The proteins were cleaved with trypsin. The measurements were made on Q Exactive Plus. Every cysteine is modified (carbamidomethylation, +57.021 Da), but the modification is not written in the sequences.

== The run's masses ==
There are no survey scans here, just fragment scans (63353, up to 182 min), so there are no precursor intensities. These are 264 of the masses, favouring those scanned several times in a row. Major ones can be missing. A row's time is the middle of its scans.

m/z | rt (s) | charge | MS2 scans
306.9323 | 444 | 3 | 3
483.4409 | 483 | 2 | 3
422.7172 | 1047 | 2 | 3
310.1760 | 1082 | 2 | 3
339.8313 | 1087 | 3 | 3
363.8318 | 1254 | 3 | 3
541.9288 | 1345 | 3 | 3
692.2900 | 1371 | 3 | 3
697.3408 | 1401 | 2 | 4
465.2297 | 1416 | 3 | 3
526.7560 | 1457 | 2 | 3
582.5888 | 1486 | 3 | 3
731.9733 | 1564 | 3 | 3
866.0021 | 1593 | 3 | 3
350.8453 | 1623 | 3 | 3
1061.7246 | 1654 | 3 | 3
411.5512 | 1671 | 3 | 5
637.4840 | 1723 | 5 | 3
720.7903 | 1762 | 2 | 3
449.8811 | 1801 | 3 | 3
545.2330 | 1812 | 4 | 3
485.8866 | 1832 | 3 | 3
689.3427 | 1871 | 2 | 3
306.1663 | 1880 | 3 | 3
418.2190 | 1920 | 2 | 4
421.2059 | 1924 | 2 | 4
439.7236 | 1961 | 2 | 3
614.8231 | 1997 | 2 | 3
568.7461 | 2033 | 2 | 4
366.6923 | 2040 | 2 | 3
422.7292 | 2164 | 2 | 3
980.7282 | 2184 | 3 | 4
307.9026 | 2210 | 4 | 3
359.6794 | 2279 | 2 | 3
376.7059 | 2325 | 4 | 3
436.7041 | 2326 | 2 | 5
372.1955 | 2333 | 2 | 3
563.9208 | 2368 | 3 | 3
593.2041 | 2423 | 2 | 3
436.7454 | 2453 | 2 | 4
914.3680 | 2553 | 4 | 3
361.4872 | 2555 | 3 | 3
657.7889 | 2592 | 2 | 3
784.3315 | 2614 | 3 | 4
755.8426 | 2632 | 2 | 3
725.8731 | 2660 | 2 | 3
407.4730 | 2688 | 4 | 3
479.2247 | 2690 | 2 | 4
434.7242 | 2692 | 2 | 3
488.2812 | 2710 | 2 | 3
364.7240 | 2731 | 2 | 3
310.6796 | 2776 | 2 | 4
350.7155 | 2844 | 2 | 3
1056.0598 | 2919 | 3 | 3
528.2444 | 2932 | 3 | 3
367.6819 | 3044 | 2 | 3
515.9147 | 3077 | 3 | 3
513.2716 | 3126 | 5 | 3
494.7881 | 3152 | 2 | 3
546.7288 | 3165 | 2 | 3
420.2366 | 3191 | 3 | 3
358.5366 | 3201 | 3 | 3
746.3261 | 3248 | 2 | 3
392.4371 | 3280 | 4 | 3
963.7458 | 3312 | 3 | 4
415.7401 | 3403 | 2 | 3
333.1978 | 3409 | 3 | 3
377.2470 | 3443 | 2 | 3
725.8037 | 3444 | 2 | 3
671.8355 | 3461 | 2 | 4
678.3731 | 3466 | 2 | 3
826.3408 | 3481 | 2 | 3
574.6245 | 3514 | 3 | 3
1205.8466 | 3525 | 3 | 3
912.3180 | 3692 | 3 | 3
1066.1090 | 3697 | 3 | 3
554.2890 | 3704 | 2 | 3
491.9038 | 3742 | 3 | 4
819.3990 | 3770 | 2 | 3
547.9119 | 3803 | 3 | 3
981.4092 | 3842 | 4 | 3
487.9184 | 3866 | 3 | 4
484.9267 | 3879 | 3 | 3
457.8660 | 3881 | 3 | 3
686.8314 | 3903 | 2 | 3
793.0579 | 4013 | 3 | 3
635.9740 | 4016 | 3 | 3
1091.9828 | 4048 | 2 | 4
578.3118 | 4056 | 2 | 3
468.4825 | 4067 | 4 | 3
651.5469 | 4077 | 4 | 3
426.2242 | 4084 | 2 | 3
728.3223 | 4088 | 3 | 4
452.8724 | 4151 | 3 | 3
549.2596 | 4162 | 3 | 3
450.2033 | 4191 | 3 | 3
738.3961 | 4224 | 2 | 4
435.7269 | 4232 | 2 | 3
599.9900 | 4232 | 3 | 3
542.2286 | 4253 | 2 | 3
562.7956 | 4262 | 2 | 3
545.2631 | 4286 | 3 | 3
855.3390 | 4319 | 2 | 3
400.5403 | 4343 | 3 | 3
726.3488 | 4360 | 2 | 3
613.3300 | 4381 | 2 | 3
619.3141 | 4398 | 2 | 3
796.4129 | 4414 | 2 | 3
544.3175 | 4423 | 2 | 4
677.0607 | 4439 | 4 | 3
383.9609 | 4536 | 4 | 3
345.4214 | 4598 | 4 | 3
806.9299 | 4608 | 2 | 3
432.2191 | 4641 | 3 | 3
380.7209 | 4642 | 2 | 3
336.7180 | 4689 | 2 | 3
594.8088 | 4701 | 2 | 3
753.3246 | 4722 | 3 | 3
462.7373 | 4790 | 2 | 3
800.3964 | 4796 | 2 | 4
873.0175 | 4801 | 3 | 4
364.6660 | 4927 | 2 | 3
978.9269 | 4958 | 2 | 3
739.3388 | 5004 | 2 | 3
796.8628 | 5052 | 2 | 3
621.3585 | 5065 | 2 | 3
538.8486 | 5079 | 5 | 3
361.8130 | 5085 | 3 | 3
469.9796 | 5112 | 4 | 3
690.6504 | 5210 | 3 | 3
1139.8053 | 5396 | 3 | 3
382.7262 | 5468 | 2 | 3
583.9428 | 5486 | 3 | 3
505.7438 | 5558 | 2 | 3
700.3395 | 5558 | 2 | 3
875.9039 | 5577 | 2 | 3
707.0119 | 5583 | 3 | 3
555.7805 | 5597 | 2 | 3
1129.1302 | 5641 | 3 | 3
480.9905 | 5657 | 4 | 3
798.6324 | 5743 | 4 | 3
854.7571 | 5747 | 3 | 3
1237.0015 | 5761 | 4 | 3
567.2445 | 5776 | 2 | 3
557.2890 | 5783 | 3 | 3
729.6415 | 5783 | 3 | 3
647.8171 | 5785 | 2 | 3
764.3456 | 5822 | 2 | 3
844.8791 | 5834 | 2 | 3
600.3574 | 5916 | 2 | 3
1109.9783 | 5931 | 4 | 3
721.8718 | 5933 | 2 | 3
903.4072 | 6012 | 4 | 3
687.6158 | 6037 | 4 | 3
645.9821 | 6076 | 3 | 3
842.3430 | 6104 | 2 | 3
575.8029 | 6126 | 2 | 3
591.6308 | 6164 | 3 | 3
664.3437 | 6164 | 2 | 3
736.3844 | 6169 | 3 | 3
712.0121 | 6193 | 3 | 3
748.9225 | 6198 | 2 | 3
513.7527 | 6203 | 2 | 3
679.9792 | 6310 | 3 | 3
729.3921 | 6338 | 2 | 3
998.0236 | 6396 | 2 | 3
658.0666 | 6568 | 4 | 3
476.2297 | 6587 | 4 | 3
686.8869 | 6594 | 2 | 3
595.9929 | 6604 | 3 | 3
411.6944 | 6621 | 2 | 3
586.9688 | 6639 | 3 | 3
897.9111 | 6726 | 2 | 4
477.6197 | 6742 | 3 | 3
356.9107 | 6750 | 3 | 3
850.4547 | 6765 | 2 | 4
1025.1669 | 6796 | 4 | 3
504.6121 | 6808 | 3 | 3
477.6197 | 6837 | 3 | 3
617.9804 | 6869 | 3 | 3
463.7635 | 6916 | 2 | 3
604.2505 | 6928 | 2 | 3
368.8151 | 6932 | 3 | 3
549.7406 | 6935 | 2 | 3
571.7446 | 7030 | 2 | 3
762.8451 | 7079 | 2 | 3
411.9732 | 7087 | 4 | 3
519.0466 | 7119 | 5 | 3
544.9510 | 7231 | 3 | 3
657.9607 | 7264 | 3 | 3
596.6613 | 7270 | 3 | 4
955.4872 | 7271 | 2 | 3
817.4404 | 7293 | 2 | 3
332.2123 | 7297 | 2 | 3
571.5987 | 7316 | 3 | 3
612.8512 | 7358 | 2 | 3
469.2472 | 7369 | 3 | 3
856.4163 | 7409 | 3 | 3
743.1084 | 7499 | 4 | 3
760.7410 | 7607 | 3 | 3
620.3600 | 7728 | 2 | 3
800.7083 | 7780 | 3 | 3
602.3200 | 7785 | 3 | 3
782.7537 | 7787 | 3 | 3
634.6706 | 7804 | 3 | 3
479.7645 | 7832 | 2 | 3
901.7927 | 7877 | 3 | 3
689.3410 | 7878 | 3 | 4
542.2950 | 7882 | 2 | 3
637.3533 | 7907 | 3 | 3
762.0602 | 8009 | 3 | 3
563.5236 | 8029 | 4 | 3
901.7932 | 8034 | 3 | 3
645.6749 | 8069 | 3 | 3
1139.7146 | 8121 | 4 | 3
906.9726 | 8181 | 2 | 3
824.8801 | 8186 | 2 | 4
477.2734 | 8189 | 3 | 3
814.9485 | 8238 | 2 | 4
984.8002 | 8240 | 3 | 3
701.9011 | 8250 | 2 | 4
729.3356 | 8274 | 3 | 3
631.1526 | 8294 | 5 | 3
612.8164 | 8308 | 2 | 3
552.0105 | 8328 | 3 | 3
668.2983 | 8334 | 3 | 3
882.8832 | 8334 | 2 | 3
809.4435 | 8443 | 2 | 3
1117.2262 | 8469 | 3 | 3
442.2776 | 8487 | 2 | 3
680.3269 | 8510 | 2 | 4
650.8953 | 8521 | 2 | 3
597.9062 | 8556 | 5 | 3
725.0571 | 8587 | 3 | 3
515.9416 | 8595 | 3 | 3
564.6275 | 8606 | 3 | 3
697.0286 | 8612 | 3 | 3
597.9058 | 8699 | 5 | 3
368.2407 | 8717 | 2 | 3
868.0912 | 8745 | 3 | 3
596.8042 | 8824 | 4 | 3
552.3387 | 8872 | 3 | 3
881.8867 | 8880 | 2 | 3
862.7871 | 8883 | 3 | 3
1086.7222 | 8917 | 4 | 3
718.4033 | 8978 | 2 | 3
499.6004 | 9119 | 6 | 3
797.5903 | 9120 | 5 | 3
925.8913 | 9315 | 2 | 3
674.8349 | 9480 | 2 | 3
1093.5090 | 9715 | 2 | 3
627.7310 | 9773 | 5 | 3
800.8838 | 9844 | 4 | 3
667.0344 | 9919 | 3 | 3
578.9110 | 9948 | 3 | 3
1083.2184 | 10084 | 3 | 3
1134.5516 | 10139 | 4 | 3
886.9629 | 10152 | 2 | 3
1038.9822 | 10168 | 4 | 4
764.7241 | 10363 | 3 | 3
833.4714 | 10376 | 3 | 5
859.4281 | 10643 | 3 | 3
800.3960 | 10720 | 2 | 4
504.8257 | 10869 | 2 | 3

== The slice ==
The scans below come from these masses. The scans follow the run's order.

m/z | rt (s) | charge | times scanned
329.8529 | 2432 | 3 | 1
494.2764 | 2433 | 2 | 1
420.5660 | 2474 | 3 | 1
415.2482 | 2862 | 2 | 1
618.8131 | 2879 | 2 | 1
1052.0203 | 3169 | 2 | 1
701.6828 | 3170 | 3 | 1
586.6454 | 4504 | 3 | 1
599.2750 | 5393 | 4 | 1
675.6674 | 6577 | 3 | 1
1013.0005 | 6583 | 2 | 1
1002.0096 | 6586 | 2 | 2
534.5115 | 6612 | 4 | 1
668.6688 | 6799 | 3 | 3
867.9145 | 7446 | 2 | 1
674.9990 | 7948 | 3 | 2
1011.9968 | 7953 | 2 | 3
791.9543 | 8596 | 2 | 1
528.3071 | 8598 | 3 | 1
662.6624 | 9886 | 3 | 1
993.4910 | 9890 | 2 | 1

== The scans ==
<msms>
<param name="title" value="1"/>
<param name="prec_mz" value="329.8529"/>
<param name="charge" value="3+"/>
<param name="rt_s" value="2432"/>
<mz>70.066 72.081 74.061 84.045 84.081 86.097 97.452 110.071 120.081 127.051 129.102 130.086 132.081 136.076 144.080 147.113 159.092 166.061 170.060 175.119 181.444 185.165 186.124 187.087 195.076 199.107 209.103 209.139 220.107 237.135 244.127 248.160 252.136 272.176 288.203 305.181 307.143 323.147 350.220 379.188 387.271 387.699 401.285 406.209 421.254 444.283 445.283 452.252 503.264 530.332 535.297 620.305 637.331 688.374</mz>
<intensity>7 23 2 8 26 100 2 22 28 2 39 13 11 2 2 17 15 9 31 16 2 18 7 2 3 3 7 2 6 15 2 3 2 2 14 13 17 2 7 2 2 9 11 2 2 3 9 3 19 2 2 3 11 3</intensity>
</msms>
Peptide call: WIGKPVCK [0.90]
Ions assigned: 70.066 immonium P | 72.081 immonium V | 74.061 y1++ | 84.081 immonium K-NH3 | 86.097 immonium L/I | 129.102 y1-H2O | 130.086 y1-NH3 | 147.113 y1 | 159.092 immonium W | 252.136 y4++ | 272.176 a2 | 307.143 y2 | 406.209 y3 | 503.264 y4 | 688.374 y6
Further peaks fit a co-eluting peptide: LVHANFGTK, 3+, precursor 329.52. Ions: 248.160 y2 | 305.181 y3 | 350.220 b3 | 421.254 b4 | 452.252 y4 | 535.297 b5 | 637.331 y6

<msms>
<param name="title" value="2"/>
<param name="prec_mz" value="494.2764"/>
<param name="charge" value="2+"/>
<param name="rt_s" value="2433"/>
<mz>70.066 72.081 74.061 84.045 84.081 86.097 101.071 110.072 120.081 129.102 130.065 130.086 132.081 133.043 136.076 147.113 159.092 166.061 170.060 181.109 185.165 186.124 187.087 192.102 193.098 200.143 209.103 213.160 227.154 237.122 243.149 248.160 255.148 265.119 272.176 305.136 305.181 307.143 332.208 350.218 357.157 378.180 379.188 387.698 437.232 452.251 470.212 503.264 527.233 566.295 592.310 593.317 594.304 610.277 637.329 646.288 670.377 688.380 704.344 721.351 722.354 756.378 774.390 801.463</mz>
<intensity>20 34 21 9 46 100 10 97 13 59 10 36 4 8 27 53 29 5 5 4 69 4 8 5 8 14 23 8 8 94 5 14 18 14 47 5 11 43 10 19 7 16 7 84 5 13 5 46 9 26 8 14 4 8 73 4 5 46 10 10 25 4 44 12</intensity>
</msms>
The same neutral mass as scan 1, at another charge and at about the same time. Shared peaks include that scan's y1, y2, y4 and y6.
Peptide call: WIGKPVCK [0.90]
Ions assigned: 70.066 immonium P | 72.081 immonium V | 84.081 immonium K-NH3 | 86.097 immonium L/I | 129.102 y1-H2O | 130.086 y1-NH3 | 133.043 immonium C(cam) | 147.113 y1 | 159.092 immonium W | 243.149 b4++ | 272.176 a2 | 307.143 y2 | 357.157 internal-PVC | 503.264 y4 | 688.380 y6 | 801.463 y7
Further peaks fit a co-eluting peptide: LVHANFGTK, 2+, precursor 493.77. Ions: 213.160 b2 | 248.160 y2 | 305.181 y3 | 350.218 b3 | 452.251 y4 | 566.295 y5 | 637.329 y6 | 774.390 y7

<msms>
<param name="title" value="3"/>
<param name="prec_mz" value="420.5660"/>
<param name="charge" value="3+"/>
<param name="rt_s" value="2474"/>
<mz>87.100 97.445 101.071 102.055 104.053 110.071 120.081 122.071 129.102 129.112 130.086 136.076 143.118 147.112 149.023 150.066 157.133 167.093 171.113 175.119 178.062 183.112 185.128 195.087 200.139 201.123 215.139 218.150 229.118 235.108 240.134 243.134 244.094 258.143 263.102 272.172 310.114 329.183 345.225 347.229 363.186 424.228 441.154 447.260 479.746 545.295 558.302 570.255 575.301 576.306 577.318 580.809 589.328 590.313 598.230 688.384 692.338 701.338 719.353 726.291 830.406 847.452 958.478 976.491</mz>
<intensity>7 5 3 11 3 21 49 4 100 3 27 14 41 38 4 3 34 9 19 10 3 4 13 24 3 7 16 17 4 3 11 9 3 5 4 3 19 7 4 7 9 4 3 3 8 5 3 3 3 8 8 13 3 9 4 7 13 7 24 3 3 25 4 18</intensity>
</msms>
Peptide call: VALEKENESLK [0.99]
Ions assigned: 102.055 immonium E | 129.102 y1-H2O | 130.086 y1-NH3 | 143.118 a2 | 147.112 y1 | 171.113 b2 | 347.229 y3 | 424.228 y7++ | 479.746 y8-H2O++ | 545.295 y9++ | 580.809 y10++ | 590.313 y5 | 701.338 y6-H2O | 719.353 y6 | 847.452 y7 | 958.478 y8-H2O | 976.491 y8
Further peaks fit a co-eluting peptide: GHDMKIEVEAK, 3+, precursor 419.55. Ions: 195.087 b2 | 218.150 y2 | 310.114 b3 | 441.154 b4 | 575.301 y5 | 688.384 y6

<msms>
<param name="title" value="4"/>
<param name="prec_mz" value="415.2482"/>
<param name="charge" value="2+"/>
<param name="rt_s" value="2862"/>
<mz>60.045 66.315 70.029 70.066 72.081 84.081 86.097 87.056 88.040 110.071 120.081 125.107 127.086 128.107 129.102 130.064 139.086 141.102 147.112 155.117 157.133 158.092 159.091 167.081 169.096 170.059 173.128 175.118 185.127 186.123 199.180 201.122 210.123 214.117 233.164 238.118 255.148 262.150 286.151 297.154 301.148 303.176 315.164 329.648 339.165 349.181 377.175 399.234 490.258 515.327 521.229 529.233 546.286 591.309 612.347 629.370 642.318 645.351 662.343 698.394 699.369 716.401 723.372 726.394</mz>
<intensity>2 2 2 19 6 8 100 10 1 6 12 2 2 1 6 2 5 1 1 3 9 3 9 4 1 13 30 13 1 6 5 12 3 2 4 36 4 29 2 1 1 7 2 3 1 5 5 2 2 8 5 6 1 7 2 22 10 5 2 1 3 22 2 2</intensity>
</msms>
Peptide call: LSNVLQR [0.80]
Ions assigned: 60.045 immonium S | 72.081 immonium V | 86.097 immonium L/I | 87.056 immonium N | 158.092 y1-NH3 | 173.128 a2 | 175.118 y1 | 186.123 internal-NV-CO | 201.122 b2 | 214.117 internal-NV | 286.151 y2-NH3 | 297.154 b3-H2O | 301.148 internal-SNV | 303.176 y2 | 315.164 b3 | 399.234 y3-NH3 | 515.327 y4 | 612.347 y5-NH3 | 629.370 y5 | 698.394 y6-H2O | 699.369 y6-NH3 | 716.401 y6

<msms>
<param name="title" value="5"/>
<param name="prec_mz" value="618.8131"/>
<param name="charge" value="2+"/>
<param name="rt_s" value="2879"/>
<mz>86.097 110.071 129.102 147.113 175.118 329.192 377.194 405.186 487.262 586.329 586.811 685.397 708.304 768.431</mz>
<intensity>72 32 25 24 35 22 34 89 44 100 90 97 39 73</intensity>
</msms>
Peptide call: (-17.03)-QGVHM(+15.99)VVGTPGR [0.99]
Ions assigned: 110.071 immonium H | 175.118 y1 | 329.192 y3 | 377.194 a4 | 405.186 b4 | 487.262 y5 | 586.329 y6 | 586.811 p-CH4SO++ | 685.397 y7 | 768.431 y8-CH4SO

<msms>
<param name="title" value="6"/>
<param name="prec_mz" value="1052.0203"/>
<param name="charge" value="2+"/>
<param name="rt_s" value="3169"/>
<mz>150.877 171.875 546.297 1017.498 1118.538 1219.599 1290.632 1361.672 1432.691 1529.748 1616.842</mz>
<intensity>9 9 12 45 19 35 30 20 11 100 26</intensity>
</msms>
Peptide call: GVTASASPAAATTPTSADAATQR [0.90]
Ions assigned: 546.297 y5 | 1017.498 y10 | 1118.538 y11 | 1219.599 y12 | 1290.632 y13 | 1361.672 y14 | 1432.691 y15 | 1529.748 y16

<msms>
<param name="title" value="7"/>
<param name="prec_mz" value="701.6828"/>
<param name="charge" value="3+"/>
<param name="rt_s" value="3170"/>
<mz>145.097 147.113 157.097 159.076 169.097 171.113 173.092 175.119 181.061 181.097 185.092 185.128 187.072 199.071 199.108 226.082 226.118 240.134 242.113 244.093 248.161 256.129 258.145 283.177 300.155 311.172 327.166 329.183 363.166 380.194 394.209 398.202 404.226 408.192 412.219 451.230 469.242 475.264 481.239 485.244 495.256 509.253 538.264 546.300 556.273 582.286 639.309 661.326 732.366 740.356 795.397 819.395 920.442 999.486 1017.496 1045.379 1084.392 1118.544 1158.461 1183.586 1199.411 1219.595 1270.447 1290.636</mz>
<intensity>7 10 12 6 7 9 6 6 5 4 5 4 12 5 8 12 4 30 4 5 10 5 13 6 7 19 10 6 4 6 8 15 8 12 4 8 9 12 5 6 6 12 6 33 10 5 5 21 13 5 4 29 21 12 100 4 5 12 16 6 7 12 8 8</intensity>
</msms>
The same neutral mass as scan 6, in a different charge state and at about the same time. The peaks in common include scan 6's y5, y10, y11, y12 and y13.
Peptide call: GVTASASPAAATTPTSADAATQR [0.99]
Ions assigned: 145.097 internal-TA-CO | 157.097 b2 | 159.076 internal-AS | 169.097 internal-PA | 171.113 internal-TP-CO | 173.092 internal-TA | 175.119 y1 | 181.097 internal-TP-H2O | 185.092 internal-SP | 187.072 internal-AD | 199.108 internal-TP | 240.134 b3-H2O | 256.129 internal-ASP | 258.145 b3 | 300.155 internal-TTP | 311.172 b4-H2O | 327.166 internal-ASPA | 329.183 b4 | 398.202 b5-H2O | 404.226 y3 | 412.219 internal-PAAAT | 469.242 b6-H2O | 475.264 y4 | 509.253 y10++ | 546.300 y5 | 556.273 b7-H2O | 661.326 y6 | 732.366 y7 | 795.397 b10-H2O | 819.395 y8 | 920.442 y9 | 999.486 y10-H2O | 1017.496 y10 | 1118.544 y11 | 1183.586 b14 | 1219.595 y12 | 1290.636 y13

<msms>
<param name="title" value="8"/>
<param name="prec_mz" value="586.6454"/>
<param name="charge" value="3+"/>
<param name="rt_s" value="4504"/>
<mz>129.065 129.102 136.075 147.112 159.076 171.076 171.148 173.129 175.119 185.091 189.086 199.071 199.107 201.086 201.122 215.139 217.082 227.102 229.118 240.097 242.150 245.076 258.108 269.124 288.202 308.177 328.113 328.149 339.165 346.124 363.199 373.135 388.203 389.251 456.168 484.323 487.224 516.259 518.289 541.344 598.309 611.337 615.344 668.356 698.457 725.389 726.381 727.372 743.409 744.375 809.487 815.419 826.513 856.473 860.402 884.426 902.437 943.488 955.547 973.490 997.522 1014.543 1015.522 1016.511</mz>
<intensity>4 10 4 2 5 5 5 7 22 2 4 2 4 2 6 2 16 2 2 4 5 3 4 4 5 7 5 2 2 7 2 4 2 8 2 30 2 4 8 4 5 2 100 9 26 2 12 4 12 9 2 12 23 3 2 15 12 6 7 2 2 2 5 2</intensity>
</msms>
Peptide call: KMQQVEASLQPETLR [0.99]
Ions assigned: 159.076 internal-AS | 173.129 internal-SL-CO | 175.119 y1 | 199.107 internal-PE-CO | 201.086 internal-EA | 201.122 internal-SL | 215.139 internal-TL | 227.102 internal-PE | 229.118 internal-VE | 242.150 internal-LQ | 288.202 y2 | 308.177 y5++ | 328.149 internal-PET | 363.199 y6-H2O++ | 388.203 b3 | 389.251 y3 | 516.259 b4 | 518.289 y4 | 598.309 b5-NH3 | 615.344 y5 | 725.389 y6-H2O | 726.381 y6-NH3 | 743.409 y6 | 744.375 b6 | 815.419 b7 | 856.473 y7 | 884.426 b8-H2O | 902.437 b8 | 997.522 b9-H2O | 1014.543 y9 | 1015.522 b9

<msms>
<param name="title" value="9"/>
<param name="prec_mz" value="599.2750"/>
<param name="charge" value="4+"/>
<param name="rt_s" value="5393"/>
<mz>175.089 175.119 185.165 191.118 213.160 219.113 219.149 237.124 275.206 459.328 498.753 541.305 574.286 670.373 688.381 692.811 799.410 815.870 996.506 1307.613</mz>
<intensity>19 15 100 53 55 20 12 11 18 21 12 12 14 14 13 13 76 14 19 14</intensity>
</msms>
Peptide call: VLFAMSDYCCSEKDNDALKK [0.90]
Ions assigned: 185.165 a2 | 191.118 internal-FA-CO | 213.160 b2 | 219.113 internal-FA | 275.206 y2 | 459.328 y4 | 815.870 y13++ | 1307.613 y11

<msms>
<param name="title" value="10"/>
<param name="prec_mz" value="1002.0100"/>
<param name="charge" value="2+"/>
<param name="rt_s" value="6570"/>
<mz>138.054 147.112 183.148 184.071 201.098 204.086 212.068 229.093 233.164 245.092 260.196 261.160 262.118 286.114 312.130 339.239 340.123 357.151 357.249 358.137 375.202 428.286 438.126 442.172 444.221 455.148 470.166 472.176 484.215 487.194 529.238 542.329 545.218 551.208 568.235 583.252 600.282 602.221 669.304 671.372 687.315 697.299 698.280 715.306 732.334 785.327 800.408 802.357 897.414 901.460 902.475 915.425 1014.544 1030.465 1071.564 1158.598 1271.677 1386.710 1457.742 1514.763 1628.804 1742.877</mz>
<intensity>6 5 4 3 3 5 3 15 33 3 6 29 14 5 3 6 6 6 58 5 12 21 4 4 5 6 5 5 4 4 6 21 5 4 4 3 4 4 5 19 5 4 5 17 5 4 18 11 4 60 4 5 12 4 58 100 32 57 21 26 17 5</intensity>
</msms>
Peptide call: IFNNGADLSGITEENAPLK [0.99]
Ions assigned: 147.112 y1 | 201.098 internal-NN-CO | 229.093 internal-NN | 233.164 a2 | 260.196 y2 | 261.160 b2 | 262.118 internal-FN | 286.114 internal-NNG | 339.239 y3-H2O | 357.151 internal-NNGA | 357.249 y3 | 358.137 internal-NGAD | 375.202 b3 | 428.286 y4 | 529.238 b5-NH3 | 542.329 y5 | 600.282 b6-NH3 | 671.372 y6 | 715.306 b7-NH3 | 732.334 b7 | 800.408 y7 | 901.460 y8 | 915.425 b9-NH3 | 1014.544 y9 | 1071.564 y10 | 1158.598 y11 | 1271.677 y12 | 1386.710 y13 | 1457.742 y14 | 1514.763 y15 | 1628.804 y16

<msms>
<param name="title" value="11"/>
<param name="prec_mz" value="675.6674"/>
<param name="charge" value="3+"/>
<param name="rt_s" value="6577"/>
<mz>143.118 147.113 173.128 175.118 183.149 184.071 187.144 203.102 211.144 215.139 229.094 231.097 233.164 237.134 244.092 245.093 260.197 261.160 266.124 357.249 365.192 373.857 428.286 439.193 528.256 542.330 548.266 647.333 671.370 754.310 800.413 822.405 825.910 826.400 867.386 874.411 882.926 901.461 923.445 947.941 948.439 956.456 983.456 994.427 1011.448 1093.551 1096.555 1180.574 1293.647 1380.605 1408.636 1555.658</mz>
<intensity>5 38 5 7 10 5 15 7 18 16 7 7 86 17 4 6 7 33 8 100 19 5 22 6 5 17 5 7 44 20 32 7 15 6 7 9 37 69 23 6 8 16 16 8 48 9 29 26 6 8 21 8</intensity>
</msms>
Relative to scan 10, this peptide measures about 21.97 Da heavier. The peaks in common include scan 10's b2, y1, y2, y3, y4, y5 and y6. Shifted by that mass: that scan's y8 to 923.445, y10 to 1093.551, y11 to 1180.574.
Peptide call: IFNNGADLSGITEENAPLK and a sodium ion in place of a proton (+21.982 Da), position not fixed by the fragments [0.90]
Ions assigned: 147.113 y1 | 183.149 internal-PL-CO | 187.144 internal-IT-CO | 211.144 internal-PL | 215.139 internal-IT | 229.094 internal-NN | 233.164 a2 | 244.092 internal-EN | 260.197 y2 | 261.160 b2 | 357.249 y3 | 428.286 y4 | 528.256 b5-H2O | 542.330 y5 | 647.333 y12++ | 671.370 y6 | 822.405 y7 | 825.910 y16++ | 874.411 y17-NH3++ | 882.926 y17++ | 923.445 y8 | 947.941 y18-NH3++ | 948.439 y18-NH3++ isotope | 956.456 y18++ | 1093.551 y10 | 1180.574 y11

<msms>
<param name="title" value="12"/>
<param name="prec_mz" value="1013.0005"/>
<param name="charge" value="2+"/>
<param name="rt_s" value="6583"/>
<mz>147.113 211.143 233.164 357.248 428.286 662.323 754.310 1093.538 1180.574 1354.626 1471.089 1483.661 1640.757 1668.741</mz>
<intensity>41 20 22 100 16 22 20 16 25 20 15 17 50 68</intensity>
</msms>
Peptide call: IFNNGADLSGITEENAPLK with a sodium ion in place of a proton (+21.982 Da); the site is not settled [0.40]
Ions assigned: 147.113 y1 | 211.143 internal-PL | 233.164 a2 | 357.248 y3 | 428.286 y4 | 1093.538 y10 | 1180.574 y11 | 1354.626 b13 | 1483.661 b14 | 1640.757 a16 | 1668.741 b16

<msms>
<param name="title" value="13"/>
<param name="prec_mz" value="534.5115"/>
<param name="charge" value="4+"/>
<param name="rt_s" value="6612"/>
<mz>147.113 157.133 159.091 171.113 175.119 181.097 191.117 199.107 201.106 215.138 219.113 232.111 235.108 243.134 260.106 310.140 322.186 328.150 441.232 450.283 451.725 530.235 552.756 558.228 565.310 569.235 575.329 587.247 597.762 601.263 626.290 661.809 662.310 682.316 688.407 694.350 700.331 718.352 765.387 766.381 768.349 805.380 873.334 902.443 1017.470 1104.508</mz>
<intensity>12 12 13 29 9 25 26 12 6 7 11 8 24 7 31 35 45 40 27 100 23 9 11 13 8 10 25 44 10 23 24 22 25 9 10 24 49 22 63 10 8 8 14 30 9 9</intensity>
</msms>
Peptide call: VCPTEIIAFSDHAEDFRK [0.99]
Ions assigned: 147.113 y1 | 171.113 internal-PT-CO | 181.097 internal-PT-H2O | 191.117 internal-AF-CO | 199.107 internal-PT | 215.138 internal-EI-CO | 219.113 internal-AF | 232.111 a2 | 235.108 internal-FS | 243.134 internal-EI | 260.106 b2 | 310.140 internal-PTE-H2O | 328.150 internal-PTE | 441.232 internal-PTEI | 450.283 y3 | 451.725 y7++ | 552.756 y9++ | 565.310 y4 | 569.235 b5-H2O | 587.247 b5 | 626.290 y10++ | 661.809 y11++ | 662.310 y11++ isotope | 682.316 b6-H2O | 694.350 y5 | 700.331 b6 | 718.352 y12++ | 765.387 y6 | 766.381 y13-NH3++ | 902.443 y7 | 1017.470 y8 | 1104.508 y9

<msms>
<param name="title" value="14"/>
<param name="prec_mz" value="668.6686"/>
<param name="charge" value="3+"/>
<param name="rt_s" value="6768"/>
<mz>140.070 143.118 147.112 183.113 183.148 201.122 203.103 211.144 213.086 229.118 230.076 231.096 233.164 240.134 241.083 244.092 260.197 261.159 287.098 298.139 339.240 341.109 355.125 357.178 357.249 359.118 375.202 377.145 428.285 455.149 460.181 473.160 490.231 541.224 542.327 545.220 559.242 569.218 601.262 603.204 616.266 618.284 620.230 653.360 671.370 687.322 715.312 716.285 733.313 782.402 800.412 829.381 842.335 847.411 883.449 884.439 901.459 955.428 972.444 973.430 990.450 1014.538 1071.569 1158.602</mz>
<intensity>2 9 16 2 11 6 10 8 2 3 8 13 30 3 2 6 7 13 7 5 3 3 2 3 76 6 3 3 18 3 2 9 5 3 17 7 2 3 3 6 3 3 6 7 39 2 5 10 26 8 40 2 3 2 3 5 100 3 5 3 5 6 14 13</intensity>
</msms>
Compared with scan 10, this peptide measures about 0.98 Da heavier. The peaks in common include scan 10's y4, y5, y6, y7, y8, y9, y10 and y11. Moved by the same mass: that scan's b7 to 733.313.
Peptide call: IFNN(+0.98)GADLSGITEENAPLK [0.98]
Ions assigned: 147.112 y1 | 183.113 internal-LS-H2O | 183.148 internal-PL-CO | 201.122 internal-LS | 203.103 internal-TE-CO | 211.144 internal-PL | 213.086 internal-TE-H2O | 229.118 internal-DL | 230.076 internal-NN(+0.98) | 231.096 internal-TE | 233.164 a2 | 244.092 internal-EN | 260.197 y2 | 261.159 b2 | 287.098 internal-NN(+0.98)G | 339.240 y3-H2O | 357.178 internal-GADL | 357.249 y3 | 359.118 internal-N(+0.98)GAD | 375.202 b3 | 377.145 internal-FNN(+0.98) | 428.285 y4 | 490.231 b4 | 542.327 y5 | 601.262 b6-NH3 | 618.284 b6 | 653.360 y6-H2O | 671.370 y6 | 716.285 b7-NH3 | 733.313 b7 | 782.402 y7-H2O | 800.412 y7 | 883.449 y8-H2O | 884.439 y8-NH3 | 901.459 y8 | 972.444 b10-H2O | 973.430 b10-NH3 | 990.450 b10 | 1014.538 y9 | 1071.569 y10 | 1158.602 y11

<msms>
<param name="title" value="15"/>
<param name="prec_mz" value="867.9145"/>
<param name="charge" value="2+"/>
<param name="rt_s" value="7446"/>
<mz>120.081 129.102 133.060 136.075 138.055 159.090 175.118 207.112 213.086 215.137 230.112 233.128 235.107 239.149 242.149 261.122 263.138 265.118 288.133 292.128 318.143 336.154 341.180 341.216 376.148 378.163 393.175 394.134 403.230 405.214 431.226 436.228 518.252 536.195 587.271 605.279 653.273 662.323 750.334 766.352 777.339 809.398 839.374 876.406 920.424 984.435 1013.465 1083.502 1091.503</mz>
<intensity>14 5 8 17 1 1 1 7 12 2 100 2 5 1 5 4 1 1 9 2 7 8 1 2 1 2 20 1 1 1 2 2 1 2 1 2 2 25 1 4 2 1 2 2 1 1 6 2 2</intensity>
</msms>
Peptide call: AYTLSSTDYVLQYPN [0.90]
Ions assigned: 133.060 y1 | 136.075 immonium Y | 207.112 a2 | 213.086 y2-NH3 | 215.137 internal-TL | 230.112 y2 | 233.128 internal-YP-CO | 235.107 b2 | 242.149 internal-LQ | 261.122 internal-YP | 263.138 internal-YV | 265.118 internal-YT | 292.128 internal-QY | 318.143 b3-H2O | 336.154 b3 | 341.216 internal-VLQ | 376.148 y3-NH3 | 378.163 internal-DYV | 393.175 y3 | 405.214 internal-LQY | 431.226 b4-H2O | 839.374 b8 | 984.435 b9-H2O | 1083.502 b10-H2O

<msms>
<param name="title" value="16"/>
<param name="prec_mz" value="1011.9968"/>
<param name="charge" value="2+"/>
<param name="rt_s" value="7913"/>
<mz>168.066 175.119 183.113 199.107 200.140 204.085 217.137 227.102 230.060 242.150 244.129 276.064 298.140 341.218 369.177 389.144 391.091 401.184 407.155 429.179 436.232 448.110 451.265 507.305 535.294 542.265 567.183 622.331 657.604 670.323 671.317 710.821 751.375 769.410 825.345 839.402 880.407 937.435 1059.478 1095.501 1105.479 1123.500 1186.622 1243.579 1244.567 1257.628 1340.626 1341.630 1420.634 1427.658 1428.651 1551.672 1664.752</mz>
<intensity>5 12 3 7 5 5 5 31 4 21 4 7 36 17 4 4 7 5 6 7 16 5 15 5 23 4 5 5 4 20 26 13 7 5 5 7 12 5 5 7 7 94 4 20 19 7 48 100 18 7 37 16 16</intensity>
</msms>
Peptide call: AQVHVSEEGGEPEAMLQVL [0.99]
Ions assigned: 298.140 internal-PEA | 341.218 y3-H2O | 429.179 internal-PEAM | 436.232 b4 | 507.305 a5 | 535.294 b5 | 542.265 internal-PEAML | 622.331 b6 | 670.323 internal-PEAMLQ | 710.821 b14++ | 751.375 b7 | 880.407 b8 | 937.435 b9 | 1095.501 a11 | 1105.479 b11-H2O | 1123.500 b11 | 1420.634 b14 | 1551.672 b15 | 1664.752 b16

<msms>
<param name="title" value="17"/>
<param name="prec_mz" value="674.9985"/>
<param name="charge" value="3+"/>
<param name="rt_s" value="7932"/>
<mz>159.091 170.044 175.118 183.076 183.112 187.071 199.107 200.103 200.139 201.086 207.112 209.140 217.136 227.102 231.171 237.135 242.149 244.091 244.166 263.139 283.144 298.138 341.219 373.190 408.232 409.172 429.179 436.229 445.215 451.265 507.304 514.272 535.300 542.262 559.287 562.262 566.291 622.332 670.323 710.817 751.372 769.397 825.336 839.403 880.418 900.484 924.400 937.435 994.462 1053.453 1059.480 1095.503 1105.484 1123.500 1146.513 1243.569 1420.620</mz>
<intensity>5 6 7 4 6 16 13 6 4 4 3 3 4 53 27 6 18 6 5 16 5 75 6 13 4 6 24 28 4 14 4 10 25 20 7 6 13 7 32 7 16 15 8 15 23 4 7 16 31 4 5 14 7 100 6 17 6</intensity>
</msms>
Same neutral mass as scan 16, in a different charge state and at about the same time. Recurring here: that scan's b5, b6, b7, b8, b9, b11, b14 and b14++.
Peptide call: AQVHVSEEGGEPEAMLQVL [0.99]
Ions assigned: 183.076 b2-NH3 | 200.103 b2 | 231.171 y2 | 244.091 internal-EGG | 298.138 internal-PEA | 341.219 y3-H2O | 373.190 internal-MLQ | 408.232 a4 | 429.179 internal-PEAM | 436.229 b4 | 507.304 a5 | 535.300 b5 | 542.262 internal-PEAML | 562.262 b11++ | 622.332 b6 | 670.323 internal-PEAMLQ | 710.817 b14++ | 751.372 b7 | 880.418 b8 | 900.484 y8 | 937.435 b9 | 994.462 b10 | 1095.503 a11 | 1105.484 b11-H2O | 1123.500 b11 | 1420.620 b14

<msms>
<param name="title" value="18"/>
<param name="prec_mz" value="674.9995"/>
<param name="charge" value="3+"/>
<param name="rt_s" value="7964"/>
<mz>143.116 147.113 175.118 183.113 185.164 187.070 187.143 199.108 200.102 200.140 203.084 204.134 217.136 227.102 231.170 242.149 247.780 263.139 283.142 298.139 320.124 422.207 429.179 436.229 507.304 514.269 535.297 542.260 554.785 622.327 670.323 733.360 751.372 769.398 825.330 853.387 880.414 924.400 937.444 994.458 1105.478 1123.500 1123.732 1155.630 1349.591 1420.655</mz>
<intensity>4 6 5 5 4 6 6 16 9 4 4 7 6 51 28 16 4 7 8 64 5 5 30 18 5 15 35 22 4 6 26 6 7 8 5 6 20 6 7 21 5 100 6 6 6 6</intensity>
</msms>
Same neutral mass as scan 16, in a different charge state. Shared peaks include scan 16's b4, b5, b6, b7, b8, b9 and b11.
Peptide call: AQVHVSEEGGEPEAMLQVL [0.99]
Ions assigned: 187.070 internal-EG | 199.108 internal-EP-CO | 200.102 b2 | 203.084 internal-AM | 227.102 internal-EP | 231.170 y2 | 242.149 internal-LQ | 298.139 internal-PEA | 429.179 internal-PEAM | 436.229 b4 | 507.304 a5 | 535.297 b5 | 542.260 internal-PEAML | 622.327 b6 | 670.323 internal-PEAMLQ | 733.360 b7-H2O | 751.372 b7 | 880.414 b8 | 937.444 b9 | 994.458 b10 | 1123.500 b11 | 1349.591 b13

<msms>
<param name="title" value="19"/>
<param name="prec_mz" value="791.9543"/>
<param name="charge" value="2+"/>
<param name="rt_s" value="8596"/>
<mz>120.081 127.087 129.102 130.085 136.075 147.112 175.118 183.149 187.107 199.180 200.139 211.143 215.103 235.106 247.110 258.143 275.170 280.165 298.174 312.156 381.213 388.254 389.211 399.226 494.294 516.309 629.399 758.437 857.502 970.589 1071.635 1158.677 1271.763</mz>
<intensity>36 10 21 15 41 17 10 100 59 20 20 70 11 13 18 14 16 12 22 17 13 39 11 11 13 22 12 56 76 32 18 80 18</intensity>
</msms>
Peptide call: DVPLSTLVELQIQK [0.99]
Ions assigned: 129.102 y1-H2O | 130.085 y1-NH3 | 147.112 y1 | 183.149 internal-PL-CO | 187.107 a2 | 211.143 internal-PL | 215.103 b2 | 258.143 y2-NH3 | 275.170 y2 | 280.165 internal-PLS-H2O | 298.174 internal-PLS | 312.156 b3 | 388.254 y3 | 516.309 y4 | 629.399 y5 | 758.437 y6 | 857.502 y7 | 970.589 y8 | 1071.635 y9 | 1158.677 y10 | 1271.763 y11

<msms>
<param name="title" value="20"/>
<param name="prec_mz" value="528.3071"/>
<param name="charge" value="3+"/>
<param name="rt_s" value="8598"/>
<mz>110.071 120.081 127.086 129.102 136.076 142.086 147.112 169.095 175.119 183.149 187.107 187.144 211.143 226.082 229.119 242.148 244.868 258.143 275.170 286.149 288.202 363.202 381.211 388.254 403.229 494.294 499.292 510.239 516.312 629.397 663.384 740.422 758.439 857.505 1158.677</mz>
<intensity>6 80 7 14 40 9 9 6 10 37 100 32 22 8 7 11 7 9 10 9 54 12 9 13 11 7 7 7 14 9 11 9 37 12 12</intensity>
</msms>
Same neutral mass as scan 19, in a different charge state and at about the same time. Shared peaks include that scan's y1, y2, y3, y4, y5, y6, y7 and y10.
Peptide call: DVPLSTLVELQIQK [0.99]
Ions assigned: 129.102 y1-H2O | 147.112 y1 | 187.107 a2 | 258.143 y2-NH3 | 275.170 y2 | 388.254 y3 | 516.312 y4 | 629.397 y5 | 740.422 y6-H2O | 758.439 y6 | 857.505 y7 | 1158.677 y10

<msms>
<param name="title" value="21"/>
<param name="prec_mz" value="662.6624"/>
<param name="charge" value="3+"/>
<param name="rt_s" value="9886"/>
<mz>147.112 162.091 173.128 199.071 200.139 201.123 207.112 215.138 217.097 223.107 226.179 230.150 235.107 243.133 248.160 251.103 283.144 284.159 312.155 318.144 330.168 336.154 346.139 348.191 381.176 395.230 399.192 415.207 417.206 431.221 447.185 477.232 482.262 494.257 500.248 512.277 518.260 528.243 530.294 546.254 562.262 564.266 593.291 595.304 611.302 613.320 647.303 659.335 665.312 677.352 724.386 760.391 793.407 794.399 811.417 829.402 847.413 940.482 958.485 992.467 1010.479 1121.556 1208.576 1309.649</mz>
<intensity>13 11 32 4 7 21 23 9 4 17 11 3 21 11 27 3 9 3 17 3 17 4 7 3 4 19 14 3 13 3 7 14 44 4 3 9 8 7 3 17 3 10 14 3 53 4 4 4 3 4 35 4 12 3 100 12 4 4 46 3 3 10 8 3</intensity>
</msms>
Peptide call: FSLESLTSYFSIESFTK [0.99]
Ions assigned: 147.112 y1 | 173.128 internal-SL-CO | 201.123 internal-SL | 207.112 a2 | 215.138 internal-LT | 217.097 b2-H2O | 223.107 internal-SY-CO | 230.150 y2-H2O | 235.107 b2 | 243.133 internal-LE | 248.160 y2 | 251.103 internal-SY | 318.144 internal-SFT-H2O | 336.154 internal-SFT | 348.191 b3 | 395.230 y3 | 477.232 b4 | 482.262 y4 | 546.254 b5-H2O | 564.266 b5 | 593.291 y5-H2O | 611.302 y5 | 659.335 b6-H2O | 677.352 b6 | 724.386 y6 | 760.391 b7-H2O | 793.407 y7-H2O | 794.399 y7-NH3 | 811.417 y7 | 847.413 b8-H2O | 940.482 y8-H2O | 958.485 y8 | 1010.479 b9-H2O | 1121.556 y9 | 1208.576 y10

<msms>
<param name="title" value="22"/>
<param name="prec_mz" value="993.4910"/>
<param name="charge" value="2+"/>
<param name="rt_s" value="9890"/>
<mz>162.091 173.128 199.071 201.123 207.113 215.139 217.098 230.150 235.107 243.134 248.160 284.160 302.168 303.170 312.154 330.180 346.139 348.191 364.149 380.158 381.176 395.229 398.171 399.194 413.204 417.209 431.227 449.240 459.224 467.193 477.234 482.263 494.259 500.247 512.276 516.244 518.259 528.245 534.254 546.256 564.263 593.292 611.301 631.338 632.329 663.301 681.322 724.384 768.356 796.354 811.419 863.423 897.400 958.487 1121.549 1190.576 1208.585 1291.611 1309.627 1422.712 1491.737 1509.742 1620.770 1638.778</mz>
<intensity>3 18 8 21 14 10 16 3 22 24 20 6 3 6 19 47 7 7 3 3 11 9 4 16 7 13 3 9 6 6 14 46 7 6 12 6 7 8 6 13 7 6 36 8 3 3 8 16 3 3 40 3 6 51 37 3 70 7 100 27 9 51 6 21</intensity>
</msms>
The same neutral mass as scan 21, in a different charge state and at about the same time. Recurring here: that scan's y3, y4, y5, y6, y7, y8, y9 and y10.
Peptide call: FSLESLTSYFSIESFTK [0.99]
Ions assigned: 173.128 internal-SL-CO | 201.123 internal-SL | 207.113 a2 | 215.139 internal-LT | 217.098 b2-H2O | 230.150 y2-H2O | 235.107 b2 | 243.134 internal-LE | 248.160 y2 | 284.160 internal-SLT-H2O | 302.168 internal-SLT | 330.180 b3-H2O | 346.139 internal-ESF-H2O | 348.191 b3 | 364.149 internal-ESF | 380.158 internal-SYF-H2O | 395.229 y3 | 398.171 internal-SYF | 449.240 a4 | 459.224 b4-H2O | 477.234 b4 | 482.263 y4 | 546.256 b5-H2O | 564.263 b5 | 593.292 y5-H2O | 611.301 y5 | 724.384 y6 | 811.419 y7 | 958.487 y8 | 1121.549 y9 | 1190.576 y10-H2O | 1208.585 y10 | 1291.611 y11-H2O | 1309.627 y11 | 1422.712 y12 | 1491.737 y13-H2O | 1509.742 y13 | 1620.770 y14-H2O | 1638.778 y14

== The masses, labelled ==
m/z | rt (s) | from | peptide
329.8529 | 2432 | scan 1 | WIGKPVCK
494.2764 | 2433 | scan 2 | WIGKPVCK
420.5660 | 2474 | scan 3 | VALEKENESLK
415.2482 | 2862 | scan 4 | LSNVLQR (uncertain)
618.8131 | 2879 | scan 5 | (-17.03)-QGVHM(+15.99)VVGTPGR
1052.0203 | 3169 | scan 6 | GVTASASPAAATTPTSADAATQR
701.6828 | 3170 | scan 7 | GVTASASPAAATTPTSADAATQR
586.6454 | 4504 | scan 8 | KMQQVEASLQPETLR
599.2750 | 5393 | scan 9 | VLFAMSDYCCSEKDNDALKK
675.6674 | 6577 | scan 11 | IFNNGADLSGITEENAPLK, carrying a sodium ion in place of a proton (+21.982 Da) at an undetermined site
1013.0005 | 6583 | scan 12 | IFNNGADLSGITEENAPLK + a sodium ion in place of a proton (+21.982 Da) (site open) (only a guess)
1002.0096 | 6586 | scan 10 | IFNNGADLSGITEENAPLK
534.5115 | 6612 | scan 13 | VCPTEIIAFSDHAEDFRK
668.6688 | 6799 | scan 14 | IFNN(+0.98)GADLSGITEENAPLK
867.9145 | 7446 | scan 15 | AYTLSSTDYVLQYPN
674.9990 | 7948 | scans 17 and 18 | AQVHVSEEGGEPEAMLQVL
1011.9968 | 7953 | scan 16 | AQVHVSEEGGEPEAMLQVL
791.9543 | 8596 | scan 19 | DVPLSTLVELQIQK
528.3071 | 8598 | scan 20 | DVPLSTLVELQIQK
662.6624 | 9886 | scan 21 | FSLESLTSYFSIESFTK
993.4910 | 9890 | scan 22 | FSLESLTSYFSIESFTK